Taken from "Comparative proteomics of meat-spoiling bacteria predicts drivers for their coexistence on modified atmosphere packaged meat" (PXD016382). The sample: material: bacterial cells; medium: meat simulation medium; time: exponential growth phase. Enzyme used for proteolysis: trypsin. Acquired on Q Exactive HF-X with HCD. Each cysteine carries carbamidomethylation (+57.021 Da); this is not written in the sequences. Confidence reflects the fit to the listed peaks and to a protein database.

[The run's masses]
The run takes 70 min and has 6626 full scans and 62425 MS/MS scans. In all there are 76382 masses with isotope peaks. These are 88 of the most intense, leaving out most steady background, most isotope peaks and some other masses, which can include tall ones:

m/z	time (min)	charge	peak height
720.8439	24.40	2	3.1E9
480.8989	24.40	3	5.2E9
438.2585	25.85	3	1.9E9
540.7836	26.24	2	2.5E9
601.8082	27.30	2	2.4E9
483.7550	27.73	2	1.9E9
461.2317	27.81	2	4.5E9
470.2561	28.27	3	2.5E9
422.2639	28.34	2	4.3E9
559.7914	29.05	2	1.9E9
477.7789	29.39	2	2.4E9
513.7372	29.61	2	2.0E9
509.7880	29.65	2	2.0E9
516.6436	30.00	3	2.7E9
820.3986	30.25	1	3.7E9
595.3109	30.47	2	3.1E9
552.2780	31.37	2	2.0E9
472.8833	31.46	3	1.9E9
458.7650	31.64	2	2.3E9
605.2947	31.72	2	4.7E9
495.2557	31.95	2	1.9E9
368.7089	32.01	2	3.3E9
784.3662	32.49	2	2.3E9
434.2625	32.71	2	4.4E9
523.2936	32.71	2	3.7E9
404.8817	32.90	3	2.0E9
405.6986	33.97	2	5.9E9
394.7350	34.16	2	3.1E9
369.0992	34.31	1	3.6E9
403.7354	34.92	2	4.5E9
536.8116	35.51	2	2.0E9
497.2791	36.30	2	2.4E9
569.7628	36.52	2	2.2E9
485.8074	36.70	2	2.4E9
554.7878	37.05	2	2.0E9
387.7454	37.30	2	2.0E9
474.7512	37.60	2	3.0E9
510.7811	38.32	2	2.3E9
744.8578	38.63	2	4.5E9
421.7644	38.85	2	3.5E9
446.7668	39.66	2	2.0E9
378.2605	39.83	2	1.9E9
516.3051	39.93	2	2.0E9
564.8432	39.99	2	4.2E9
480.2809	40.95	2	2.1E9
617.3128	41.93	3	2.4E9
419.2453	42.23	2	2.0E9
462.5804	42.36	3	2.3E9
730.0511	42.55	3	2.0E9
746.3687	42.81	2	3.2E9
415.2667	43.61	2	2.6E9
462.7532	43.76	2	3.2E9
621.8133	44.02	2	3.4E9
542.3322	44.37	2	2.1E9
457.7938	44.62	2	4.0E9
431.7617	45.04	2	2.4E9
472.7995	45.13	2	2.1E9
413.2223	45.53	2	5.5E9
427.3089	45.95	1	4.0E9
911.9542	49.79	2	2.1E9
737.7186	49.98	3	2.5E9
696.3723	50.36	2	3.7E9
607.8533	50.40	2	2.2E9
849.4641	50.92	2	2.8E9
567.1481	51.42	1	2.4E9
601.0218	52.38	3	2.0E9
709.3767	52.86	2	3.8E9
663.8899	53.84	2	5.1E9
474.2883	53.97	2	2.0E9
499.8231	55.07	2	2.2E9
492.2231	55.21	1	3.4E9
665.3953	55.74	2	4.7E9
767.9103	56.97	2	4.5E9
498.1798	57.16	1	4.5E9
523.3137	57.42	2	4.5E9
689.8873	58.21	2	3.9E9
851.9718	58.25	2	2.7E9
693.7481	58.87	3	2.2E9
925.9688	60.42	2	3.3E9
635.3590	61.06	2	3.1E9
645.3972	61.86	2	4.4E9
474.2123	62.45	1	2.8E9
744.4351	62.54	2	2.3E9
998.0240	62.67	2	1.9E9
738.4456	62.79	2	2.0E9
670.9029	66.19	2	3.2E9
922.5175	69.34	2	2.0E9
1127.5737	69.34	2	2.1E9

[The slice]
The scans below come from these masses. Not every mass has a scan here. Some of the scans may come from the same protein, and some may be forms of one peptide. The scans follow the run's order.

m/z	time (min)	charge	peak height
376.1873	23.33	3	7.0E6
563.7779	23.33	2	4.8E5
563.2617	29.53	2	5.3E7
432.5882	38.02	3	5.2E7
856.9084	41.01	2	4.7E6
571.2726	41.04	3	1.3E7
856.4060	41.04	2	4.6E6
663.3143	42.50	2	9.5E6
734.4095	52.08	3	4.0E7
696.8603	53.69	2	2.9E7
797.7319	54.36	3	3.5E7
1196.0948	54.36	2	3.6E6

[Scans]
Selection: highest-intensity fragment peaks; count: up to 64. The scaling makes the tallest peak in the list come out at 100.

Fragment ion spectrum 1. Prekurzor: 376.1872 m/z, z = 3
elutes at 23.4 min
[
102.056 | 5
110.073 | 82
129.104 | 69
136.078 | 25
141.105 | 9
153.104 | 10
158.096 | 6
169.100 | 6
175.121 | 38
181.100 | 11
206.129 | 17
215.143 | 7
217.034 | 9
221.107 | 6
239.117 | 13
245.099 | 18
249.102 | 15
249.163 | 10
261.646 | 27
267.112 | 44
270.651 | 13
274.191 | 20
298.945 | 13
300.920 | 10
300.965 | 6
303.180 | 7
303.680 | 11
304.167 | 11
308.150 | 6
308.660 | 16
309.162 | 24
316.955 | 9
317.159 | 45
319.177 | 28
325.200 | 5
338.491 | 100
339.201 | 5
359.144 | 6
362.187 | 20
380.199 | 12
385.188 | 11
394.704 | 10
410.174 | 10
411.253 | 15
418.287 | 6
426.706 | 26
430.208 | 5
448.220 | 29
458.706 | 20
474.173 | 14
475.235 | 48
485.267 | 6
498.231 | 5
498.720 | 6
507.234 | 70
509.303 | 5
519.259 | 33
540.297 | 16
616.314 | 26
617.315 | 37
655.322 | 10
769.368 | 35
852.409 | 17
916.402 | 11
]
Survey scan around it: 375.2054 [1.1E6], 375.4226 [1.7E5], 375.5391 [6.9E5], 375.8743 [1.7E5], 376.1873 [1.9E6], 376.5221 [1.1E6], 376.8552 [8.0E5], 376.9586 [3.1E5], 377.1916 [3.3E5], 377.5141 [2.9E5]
Ion assignments:
- y8³⁺, 338.49
- imm H, 110.07
- y8²⁺, 507.23
- y8-CH4SO²⁺, 475.24
- y1, 175.12
- y6, 769.37
- y4-H2O²⁺, 261.65
- y7-CH4SO²⁺, 426.71
- y7²⁺, 458.71
- y2, 274.19
- y3²⁺, 206.13
- y7-CH4SO, 852.41
- y4, 540.30
- y3, 411.25
- internal PM(ox)ND, 474.17
- y4²⁺, 270.65
- y7, 916.40
- y6²⁺, 385.19
- y5, 655.32
- internal PM(ox)N, 359.14
- y8-NH3²⁺, 498.72
- y1-NH3, 158.10
- imm E, 102.06
- y8-H2O²⁺, 498.23
Match: IPM(ox)NDEHVR - very strong
Protein: Putative tRNA (cytidine(34)-2'-O)-methyltransferase (trmL, A0AAW9JU28)

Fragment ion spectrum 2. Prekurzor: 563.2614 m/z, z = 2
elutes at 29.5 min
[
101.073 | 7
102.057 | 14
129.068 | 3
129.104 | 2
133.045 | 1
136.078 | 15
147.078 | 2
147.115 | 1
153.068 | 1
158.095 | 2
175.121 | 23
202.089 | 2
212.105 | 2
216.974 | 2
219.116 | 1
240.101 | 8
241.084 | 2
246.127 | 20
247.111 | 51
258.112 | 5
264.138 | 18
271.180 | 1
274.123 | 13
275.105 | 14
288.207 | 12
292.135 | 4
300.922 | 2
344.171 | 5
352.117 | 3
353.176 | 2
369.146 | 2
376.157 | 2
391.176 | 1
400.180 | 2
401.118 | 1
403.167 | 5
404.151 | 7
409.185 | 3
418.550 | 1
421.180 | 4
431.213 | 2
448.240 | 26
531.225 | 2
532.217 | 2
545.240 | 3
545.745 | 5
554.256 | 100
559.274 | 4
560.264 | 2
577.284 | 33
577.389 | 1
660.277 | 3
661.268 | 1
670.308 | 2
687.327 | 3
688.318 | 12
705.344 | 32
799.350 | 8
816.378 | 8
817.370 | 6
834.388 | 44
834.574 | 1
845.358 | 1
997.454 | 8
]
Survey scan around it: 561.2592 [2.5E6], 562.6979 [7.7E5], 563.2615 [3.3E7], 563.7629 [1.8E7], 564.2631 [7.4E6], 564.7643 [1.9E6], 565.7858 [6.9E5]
Ion assignments:
- precursor-H2O²⁺, 554.26
- y6, 834.39
- y4, 577.28
- y5, 705.34
- y3, 448.24
- y1, 175.12
- a2, 264.14
- imm Y, 136.08
- b2-NH3, 275.11
- imm E, 102.06
- b2-H2O, 274.12
- y5-NH3, 688.32
- y2, 288.21
- internal EQ-H2O, 240.10
- y7, 997.45
- y6-H2O, 816.38
- b3-NH3, 404.15
- a1, 101.07
- y6-NH3, 817.37
- b3-H2O, 403.17
- y5-H2O²⁺, 344.17
- internal EQ, 258.11
- b3, 421.18
- b2, 292.14
- y4-H2O, 559.27
- y6-NH3²⁺, 409.19
- y5-H2O, 687.33
- b5-H2O, 660.28
- y3-NH3, 431.21
- y1-NH3, 158.10
- b4-H2O, 531.23
- y5²⁺, 353.18
- y2-NH3, 271.18
- imm C(cam), 133.05
Match: QYEQECLR - very strong
Protein: Putative tRNA (cytidine(34)-2'-O)-methyltransferase (trmL, A0AAW9JU28)

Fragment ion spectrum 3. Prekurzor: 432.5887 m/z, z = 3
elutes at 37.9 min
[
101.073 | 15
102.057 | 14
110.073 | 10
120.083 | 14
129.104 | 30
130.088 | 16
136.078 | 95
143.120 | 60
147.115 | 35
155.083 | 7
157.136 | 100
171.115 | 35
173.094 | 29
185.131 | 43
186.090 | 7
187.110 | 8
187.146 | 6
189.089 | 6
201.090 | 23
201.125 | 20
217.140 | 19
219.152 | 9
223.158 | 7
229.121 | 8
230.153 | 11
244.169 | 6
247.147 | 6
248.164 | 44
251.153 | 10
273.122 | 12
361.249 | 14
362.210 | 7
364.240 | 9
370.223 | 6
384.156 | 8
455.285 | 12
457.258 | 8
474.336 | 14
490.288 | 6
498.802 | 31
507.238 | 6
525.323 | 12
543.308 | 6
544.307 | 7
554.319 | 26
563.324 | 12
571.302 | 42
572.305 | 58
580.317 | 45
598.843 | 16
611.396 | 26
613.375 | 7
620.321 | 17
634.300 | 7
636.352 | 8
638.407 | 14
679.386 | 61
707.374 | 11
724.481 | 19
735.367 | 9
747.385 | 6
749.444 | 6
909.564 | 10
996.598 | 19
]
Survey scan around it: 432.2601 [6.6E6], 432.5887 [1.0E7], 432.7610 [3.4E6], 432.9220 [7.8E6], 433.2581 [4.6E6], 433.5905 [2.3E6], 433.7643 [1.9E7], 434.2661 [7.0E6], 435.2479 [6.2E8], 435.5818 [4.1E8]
Ion assignments:
- a2, 143.12
- y2, 248.16
- b2, 171.12
- y1, 147.12
- y9²⁺, 498.80
- y1-H2O, 129.10
- y10-H2O²⁺, 554.32
- y5, 611.40
- y6, 724.48
- y9, 996.60
- y1-NH3, 130.09
- y11²⁺, 598.84
- imm Q, 101.07
- y3, 361.25
- y4, 474.34
- imm E, 102.06
- internal SGQ, 273.12
- y8²⁺, 455.29
- y10²⁺, 563.32
- y2-H2O, 230.15
- imm H, 110.07
- y8, 909.56
- internal LHL, 364.24
- y9-NH3²⁺, 490.29
Match: VAESGQLHLITK - very strong
Protein: Putative tRNA (cytidine(34)-2'-O)-methyltransferase (trmL, A0AAW9JU28)

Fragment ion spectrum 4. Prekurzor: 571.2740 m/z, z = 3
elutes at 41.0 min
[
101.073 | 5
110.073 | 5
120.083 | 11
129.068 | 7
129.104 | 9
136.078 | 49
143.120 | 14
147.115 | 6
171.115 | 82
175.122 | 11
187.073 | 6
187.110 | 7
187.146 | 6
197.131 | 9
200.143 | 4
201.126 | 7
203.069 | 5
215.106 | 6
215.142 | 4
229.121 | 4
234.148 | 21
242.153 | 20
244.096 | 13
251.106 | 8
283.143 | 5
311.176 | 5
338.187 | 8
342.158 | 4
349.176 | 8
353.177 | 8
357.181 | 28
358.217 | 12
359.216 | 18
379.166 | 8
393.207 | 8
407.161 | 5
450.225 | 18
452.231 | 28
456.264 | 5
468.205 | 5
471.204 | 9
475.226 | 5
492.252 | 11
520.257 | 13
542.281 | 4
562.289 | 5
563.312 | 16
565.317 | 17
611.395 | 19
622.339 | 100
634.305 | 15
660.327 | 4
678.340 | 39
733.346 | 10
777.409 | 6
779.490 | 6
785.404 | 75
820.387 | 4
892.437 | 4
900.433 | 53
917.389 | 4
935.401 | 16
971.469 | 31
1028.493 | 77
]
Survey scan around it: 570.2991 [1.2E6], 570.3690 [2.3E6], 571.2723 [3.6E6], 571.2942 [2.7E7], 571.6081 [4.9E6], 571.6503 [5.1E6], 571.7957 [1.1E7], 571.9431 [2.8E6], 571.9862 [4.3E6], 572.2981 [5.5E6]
Ion assignments:
- imm Y, 136.08
- y6, 678.34
- y2, 234.15
- y4, 450.23
- y5, 563.31
- b8, 935.40
- imm F, 120.08
- b6, 733.35
- y1-H2O, 129.10
- b4, 471.20
- y3, 349.18
- y7, 777.41
- y1, 147.12
- b8²⁺, 468.21
- imm H, 110.07
- b3, 342.16
- y6-H2O, 660.33
- y8, 892.44
- b8-H2O, 917.39
Match: FGHEVYSDVDLTDSK - very strong
Protein: Putative tRNA (cytidine(34)-2'-O)-methyltransferase (trmL, A0AAW9JU28)
Likely also present: LGADYGINYR (2+, m/z 571.29): b2 171.12, y1 175.12, b3 242.15, y2 338.19, b4 357.18, y3 452.23, y4 565.32, y5 622.34, y6 785.40, y7 900.43, y8 971.47, y9 1028.49

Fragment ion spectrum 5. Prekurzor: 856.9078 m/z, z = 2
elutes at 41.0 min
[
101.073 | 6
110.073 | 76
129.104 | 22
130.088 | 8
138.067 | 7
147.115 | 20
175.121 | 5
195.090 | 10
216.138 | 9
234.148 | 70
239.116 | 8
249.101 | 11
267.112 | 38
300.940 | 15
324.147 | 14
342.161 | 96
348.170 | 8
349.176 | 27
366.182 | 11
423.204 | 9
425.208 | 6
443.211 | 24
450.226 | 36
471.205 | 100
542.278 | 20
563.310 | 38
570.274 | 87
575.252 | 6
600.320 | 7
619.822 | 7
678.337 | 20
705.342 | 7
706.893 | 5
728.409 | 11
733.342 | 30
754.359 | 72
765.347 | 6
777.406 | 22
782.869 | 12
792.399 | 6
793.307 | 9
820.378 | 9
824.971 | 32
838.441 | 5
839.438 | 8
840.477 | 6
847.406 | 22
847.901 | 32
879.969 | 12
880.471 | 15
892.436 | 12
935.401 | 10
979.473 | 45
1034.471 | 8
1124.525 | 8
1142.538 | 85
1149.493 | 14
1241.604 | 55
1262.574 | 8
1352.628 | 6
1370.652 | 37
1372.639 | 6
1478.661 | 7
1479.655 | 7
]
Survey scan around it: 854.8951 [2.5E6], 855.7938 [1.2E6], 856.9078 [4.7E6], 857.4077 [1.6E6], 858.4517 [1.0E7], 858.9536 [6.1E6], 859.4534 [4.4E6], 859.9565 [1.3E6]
Ion assignments:
- b4, 471.21
- b3, 342.16
- b5, 570.27
- y10, 1142.54
- imm H, 110.07
- y13²⁺, 754.36
- y2, 234.15
- y11, 1241.60
- y9, 979.47
- internal HE, 267.11
- y5, 563.31
- y12, 1370.65
- y4, 450.23
- precursor-H2O²⁺ isotope, 847.90
- b6, 733.34
- y3, 349.18
- a4, 443.21
- y1-H2O, 129.10
- precursor-H2O²⁺, 847.41
- y7, 777.41
- a5, 542.28
- y6, 678.34
- y1, 147.12
- b3-H2O, 324.15
- b10, 1149.49
- y8, 892.44
- y14²⁺, 782.87
- internal HE-H2O, 249.10
- internal HEV, 366.18
- internal GH, 195.09
- b8, 935.40
- b7, 820.38
- internal GHEV, 423.20
- y2-H2O, 216.14
- internal HE-CO, 239.12
- b11, 1262.57
- y1-NH3, 130.09
- internal HEV-H2O, 348.17
- b9, 1034.47
- y10-H2O, 1124.53
- a6, 705.34
- b13 isotope, 1479.66
- b13, 1478.66
- y12-H2O, 1352.63
- b10²⁺, 575.25
Match: FGHEVYSDVDLTDSK picked at isotope +1 - very strong
Protein: Putative tRNA (cytidine(34)-2'-O)-methyltransferase (trmL, A0AAW9JU28)

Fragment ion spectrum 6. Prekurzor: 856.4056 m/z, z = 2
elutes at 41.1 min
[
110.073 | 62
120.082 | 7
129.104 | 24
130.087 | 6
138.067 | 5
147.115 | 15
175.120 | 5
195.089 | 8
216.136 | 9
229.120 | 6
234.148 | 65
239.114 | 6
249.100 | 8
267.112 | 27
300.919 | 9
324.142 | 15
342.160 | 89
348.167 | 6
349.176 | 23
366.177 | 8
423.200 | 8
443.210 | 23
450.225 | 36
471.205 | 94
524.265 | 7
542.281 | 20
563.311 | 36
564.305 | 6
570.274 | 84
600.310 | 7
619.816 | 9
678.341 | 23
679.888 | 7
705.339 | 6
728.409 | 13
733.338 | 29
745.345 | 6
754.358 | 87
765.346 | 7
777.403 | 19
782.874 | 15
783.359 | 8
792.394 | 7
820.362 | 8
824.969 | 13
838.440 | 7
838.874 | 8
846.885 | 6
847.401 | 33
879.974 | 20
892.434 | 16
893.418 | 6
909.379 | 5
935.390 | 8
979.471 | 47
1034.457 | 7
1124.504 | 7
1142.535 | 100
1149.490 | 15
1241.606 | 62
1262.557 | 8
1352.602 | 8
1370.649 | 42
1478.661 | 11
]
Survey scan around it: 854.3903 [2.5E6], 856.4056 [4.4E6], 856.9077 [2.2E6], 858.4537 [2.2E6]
The same neutral mass as scan 4, at another charge and at about the same time. The peaks in common include scan 4's y1, y2, y3, y4, y5, y6, y7 and y8.
Ion assignments:
- y10, 1142.54
- b4, 471.21
- b3, 342.16
- y13²⁺, 754.36
- b5, 570.27
- y2, 234.15
- y11, 1241.61
- imm H, 110.07
- y9, 979.47
- y12, 1370.65
- y4, 450.23
- y5, 563.31
- precursor-H2O²⁺, 847.40
- b6, 733.34
- internal HE, 267.11
- y1-H2O, 129.10
- y3, 349.18
- a4, 443.21
- y6, 678.34
- a5, 542.28
- y7, 777.40
- y8, 892.43
- y14²⁺, 782.87
- y1, 147.12
- b10, 1149.49
- b13, 1478.66
- y2-H2O, 216.14
- internal GHEV, 423.20
- internal HE-H2O, 249.10
- internal GH, 195.09
- imm F, 120.08
- internal HE-CO, 239.11
- internal EV, 229.12
- y1-NH3, 130.09
Match: FGHEVYSDVDLTDSK - very strong
Protein: Putative tRNA (cytidine(34)-2'-O)-methyltransferase (trmL, A0AAW9JU28)

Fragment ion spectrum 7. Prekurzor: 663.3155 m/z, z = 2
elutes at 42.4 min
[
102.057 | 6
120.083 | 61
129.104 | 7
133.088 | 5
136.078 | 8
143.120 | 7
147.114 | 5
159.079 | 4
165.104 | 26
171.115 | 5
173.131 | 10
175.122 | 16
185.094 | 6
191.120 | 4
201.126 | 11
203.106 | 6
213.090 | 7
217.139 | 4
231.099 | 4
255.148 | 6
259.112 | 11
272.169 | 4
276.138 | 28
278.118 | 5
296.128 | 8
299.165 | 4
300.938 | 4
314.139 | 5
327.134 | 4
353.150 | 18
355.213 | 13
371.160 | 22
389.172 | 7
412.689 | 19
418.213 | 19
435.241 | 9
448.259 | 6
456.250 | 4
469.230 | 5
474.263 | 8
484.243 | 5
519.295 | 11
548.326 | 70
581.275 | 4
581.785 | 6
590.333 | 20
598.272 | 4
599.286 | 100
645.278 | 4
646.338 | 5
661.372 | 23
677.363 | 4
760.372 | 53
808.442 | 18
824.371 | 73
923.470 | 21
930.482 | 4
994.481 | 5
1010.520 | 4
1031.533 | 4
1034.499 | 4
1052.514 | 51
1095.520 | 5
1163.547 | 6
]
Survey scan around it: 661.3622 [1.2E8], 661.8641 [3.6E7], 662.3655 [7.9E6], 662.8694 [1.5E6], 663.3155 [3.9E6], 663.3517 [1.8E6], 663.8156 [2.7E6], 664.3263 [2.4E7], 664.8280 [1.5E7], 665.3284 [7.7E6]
Ion assignments:
- y6, 824.37
- imm F, 120.08
- y6-CH4SO, 760.37
- b4-H2O, 371.16
- y6²⁺, 412.69
- y1, 175.12
- b2-H2O, 213.09
- b4, 389.17
- a2, 203.11
- a1, 102.06
- b5-H2O, 484.24
- y8, 994.48
- b3-H2O, 314.14
- y3, 469.23
- y9, 1095.52
- b2, 231.10
- y8-CH4SO, 930.48
- y9-CH4SO, 1031.53
- y4, 598.27
Match: ETTGLPEEFM(ox)R - very strong
Protein: Putative tRNA (cytidine(34)-2'-O)-methyltransferase (trmL, A0AAW9JU28)

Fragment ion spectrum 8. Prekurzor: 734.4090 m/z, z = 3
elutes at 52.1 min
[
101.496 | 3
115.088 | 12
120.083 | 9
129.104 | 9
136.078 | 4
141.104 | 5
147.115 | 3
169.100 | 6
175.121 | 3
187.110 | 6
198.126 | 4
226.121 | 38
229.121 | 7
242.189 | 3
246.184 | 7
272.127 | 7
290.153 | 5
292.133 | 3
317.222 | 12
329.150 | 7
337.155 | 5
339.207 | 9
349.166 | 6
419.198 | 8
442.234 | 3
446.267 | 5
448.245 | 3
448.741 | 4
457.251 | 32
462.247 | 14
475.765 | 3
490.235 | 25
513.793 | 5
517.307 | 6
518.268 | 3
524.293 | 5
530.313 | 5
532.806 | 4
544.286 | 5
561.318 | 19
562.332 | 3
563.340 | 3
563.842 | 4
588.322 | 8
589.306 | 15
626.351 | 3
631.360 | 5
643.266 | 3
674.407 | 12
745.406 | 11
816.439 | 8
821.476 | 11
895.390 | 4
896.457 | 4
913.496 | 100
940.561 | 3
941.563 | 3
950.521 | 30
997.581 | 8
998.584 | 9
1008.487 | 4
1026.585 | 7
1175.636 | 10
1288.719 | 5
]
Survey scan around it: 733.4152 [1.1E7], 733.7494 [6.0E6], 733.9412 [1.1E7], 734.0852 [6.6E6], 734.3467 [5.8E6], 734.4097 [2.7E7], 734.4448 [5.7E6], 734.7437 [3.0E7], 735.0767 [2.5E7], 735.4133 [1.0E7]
Ion assignments:
- y9, 913.50
- internal PQ, 226.12
- y9²⁺, 457.25
- b8, 950.52
- b5, 561.32
- b4, 462.25
- b6, 674.41
- y7, 745.41
- b7, 821.48
- b10, 1175.64
- imm F, 120.08
- internal PQI, 339.21
- y8, 816.44
- b10²⁺, 588.32
- y10, 1026.59
- b3, 349.17
- internal PA, 169.10
- internal PA-CO, 141.10
- y6, 631.36
- y5, 530.31
- y10²⁺, 513.79
- b11, 1288.72
- b9²⁺, 524.29
- internal PQ-CO, 198.13
- y9-NH3²⁺, 448.74
- b8²⁺, 475.77
- y9-H2O²⁺, 448.25
- y12²⁺, 626.35
- y1, 175.12
Match: PNHIVLFEPQIPANTGNIAR - very strong
Protein: Putative tRNA (cytidine(34)-2'-O)-methyltransferase (trmL, A0AAW9JU28)

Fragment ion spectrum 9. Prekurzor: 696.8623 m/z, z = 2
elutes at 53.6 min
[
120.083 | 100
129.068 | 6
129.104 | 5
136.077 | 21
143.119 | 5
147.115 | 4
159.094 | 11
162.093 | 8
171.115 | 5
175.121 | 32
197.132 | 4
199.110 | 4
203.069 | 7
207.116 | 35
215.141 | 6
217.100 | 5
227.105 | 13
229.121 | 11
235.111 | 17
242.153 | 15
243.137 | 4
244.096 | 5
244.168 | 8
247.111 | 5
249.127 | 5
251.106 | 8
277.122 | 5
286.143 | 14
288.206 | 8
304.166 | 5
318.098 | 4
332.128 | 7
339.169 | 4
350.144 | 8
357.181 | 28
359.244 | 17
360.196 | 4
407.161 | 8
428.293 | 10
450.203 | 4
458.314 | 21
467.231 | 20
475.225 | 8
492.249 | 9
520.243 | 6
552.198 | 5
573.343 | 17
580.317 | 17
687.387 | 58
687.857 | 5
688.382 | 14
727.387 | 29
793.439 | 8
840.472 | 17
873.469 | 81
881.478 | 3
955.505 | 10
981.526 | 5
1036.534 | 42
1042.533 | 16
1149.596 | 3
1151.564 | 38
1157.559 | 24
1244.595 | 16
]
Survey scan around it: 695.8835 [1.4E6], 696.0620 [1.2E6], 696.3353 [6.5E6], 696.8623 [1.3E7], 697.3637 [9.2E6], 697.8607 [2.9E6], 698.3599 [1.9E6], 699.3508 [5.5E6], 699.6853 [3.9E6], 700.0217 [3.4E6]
Ion assignments:
- y7, 873.47
- y6, 687.39
- y8, 1036.53
- y9, 1151.56
- y1, 175.12
- b4, 357.18
- y4, 458.31
- imm Y, 136.08
- y3, 359.24
- y5, 573.34
- b3, 242.15
- internal GLD, 286.14
- internal LD, 229.12
- imm W, 159.09
- a5, 492.25
- y2, 288.21
- b2, 129.07
- b5, 520.24
- internal GL-CO, 143.12
- internal GL, 171.12
- precursor-H2O²⁺, 687.86
- b4-H2O, 339.17
Match: AGLDYWNDVAIR - very strong
Protein: Putative tRNA (cytidine(34)-2'-O)-methyltransferase (trmL, A0AAW9JU28)

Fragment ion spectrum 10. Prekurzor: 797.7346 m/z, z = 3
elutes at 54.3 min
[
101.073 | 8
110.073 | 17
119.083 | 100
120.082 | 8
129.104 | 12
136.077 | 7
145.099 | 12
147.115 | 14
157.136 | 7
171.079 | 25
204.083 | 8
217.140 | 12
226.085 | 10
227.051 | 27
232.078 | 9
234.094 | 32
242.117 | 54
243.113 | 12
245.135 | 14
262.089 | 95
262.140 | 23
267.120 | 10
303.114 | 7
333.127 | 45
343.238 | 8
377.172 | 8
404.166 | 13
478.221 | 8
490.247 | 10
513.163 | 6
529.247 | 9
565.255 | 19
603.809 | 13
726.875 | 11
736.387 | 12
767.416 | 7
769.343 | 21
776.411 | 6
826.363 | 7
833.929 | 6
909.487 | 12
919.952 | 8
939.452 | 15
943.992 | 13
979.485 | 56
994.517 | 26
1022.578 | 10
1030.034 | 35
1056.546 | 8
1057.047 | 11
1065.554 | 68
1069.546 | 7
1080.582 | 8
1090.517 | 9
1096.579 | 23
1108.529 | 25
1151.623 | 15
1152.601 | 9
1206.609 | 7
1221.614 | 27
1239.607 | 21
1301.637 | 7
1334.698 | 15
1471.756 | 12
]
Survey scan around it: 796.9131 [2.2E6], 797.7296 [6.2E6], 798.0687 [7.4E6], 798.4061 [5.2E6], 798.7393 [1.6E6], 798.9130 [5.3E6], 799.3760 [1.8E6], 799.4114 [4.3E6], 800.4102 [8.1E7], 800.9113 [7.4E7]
Ion assignments:
- b2, 262.09
- y20²⁺, 1065.55
- y9, 979.49
- b3, 333.13
- y19²⁺, 1030.03
- a2, 234.09
- y11, 1221.61
- y18²⁺, 994.52
- y10, 1108.53
- y2, 262.14
- y7, 769.34
- y5, 565.26
- imm H, 110.07
- y12, 1334.70
- y1, 147.12
- b4, 404.17
- y17²⁺, 943.99
- y13, 1471.76
- y1-H2O, 129.10
- y13²⁺, 736.39
- y20-NH3²⁺, 1057.05
- y9²⁺, 490.25
- b10²⁺, 529.25
- y10-H2O, 1090.52
- internal CA, 232.08
- y4, 478.22
- internal CA-CO, 204.08
- imm F, 120.08
- y3, 377.17
- y20-H2O²⁺, 1056.55
- internal CAA, 303.11
Match: TCAATNSTLHLIEPLGFSTDDK - very strong
Protein: Putative tRNA (cytidine(34)-2'-O)-methyltransferase (trmL, A0AAW9JU28)

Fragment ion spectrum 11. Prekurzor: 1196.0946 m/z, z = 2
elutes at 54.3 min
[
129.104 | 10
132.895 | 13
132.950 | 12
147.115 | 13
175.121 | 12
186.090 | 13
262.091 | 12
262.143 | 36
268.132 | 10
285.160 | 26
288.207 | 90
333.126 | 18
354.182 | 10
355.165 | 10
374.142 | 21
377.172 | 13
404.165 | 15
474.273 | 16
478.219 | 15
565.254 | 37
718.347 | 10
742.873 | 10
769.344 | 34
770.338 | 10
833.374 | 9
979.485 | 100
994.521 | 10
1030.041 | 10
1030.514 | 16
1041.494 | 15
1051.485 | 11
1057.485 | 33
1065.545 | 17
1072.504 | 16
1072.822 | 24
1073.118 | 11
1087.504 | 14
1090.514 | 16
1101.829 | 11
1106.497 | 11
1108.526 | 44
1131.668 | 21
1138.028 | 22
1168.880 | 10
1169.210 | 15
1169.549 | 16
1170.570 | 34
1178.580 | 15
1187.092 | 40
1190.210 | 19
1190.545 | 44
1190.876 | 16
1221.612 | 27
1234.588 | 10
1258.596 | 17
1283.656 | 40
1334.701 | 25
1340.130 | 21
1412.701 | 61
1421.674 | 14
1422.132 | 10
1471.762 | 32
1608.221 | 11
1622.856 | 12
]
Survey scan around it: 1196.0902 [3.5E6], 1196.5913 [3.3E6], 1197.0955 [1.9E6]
Same neutral mass as scan 10, at another charge and at about the same time. The peaks in common include that scan's y9, y10, y11, y12, y13, y18²⁺, y19²⁺ and y20²⁺.
Ion assignments:
- y9, 979.49
- b13, 1412.70
- y10, 1108.53
- b12, 1283.66
- precursor-H2O²⁺, 1187.09
- y5, 565.25
- y2, 262.14
- b11, 1170.57
- y7, 769.34
- b10, 1057.49
- y13, 1471.76
- y11, 1221.61
- y12, 1334.70
- b3, 333.13
- y20²⁺, 1065.55
- y10-H2O, 1090.51
- y4, 478.22
- b4, 404.17
- y1, 147.12
- y3, 377.17
- b2, 262.09
- y19²⁺, 1030.04
- y1-H2O, 129.10
- y18²⁺, 994.52
Match: TCAATNSTLHLIEPLGFSTDDK - very strong
Protein: Putative tRNA (cytidine(34)-2'-O)-methyltransferase (trmL, A0AAW9JU28)

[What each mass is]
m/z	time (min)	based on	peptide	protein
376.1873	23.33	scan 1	IPM(ox)NDEHVR	trmL
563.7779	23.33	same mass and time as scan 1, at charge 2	IPM(ox)NDEHVR	trmL
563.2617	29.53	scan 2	QYEQECLR	trmL
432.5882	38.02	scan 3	VAESGQLHLITK	trmL
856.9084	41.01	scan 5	FGHEVYSDVDLTDSK picked at isotope +1	trmL
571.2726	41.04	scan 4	FGHEVYSDVDLTDSK	trmL
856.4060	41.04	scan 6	FGHEVYSDVDLTDSK	trmL
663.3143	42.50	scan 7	ETTGLPEEFM(ox)R	trmL
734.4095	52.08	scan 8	PNHIVLFEPQIPANTGNIAR	trmL
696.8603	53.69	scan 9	AGLDYWNDVAIR	trmL
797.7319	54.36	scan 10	TCAATNSTLHLIEPLGFSTDDK	trmL
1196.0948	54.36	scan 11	TCAATNSTLHLIEPLGFSTDDK	trmL

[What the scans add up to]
- Scans 1, 2, 3, 4, 5, 6, 7, 8, 9, 10 and 11: 8 peptides of Putative tRNA (cytidine(34)-2'-O)-methyltransferase (trmL, A0AAW9JU28). These scans cover residues 2-43, 48-59, 70-96 and 106-133 of its 170 residues.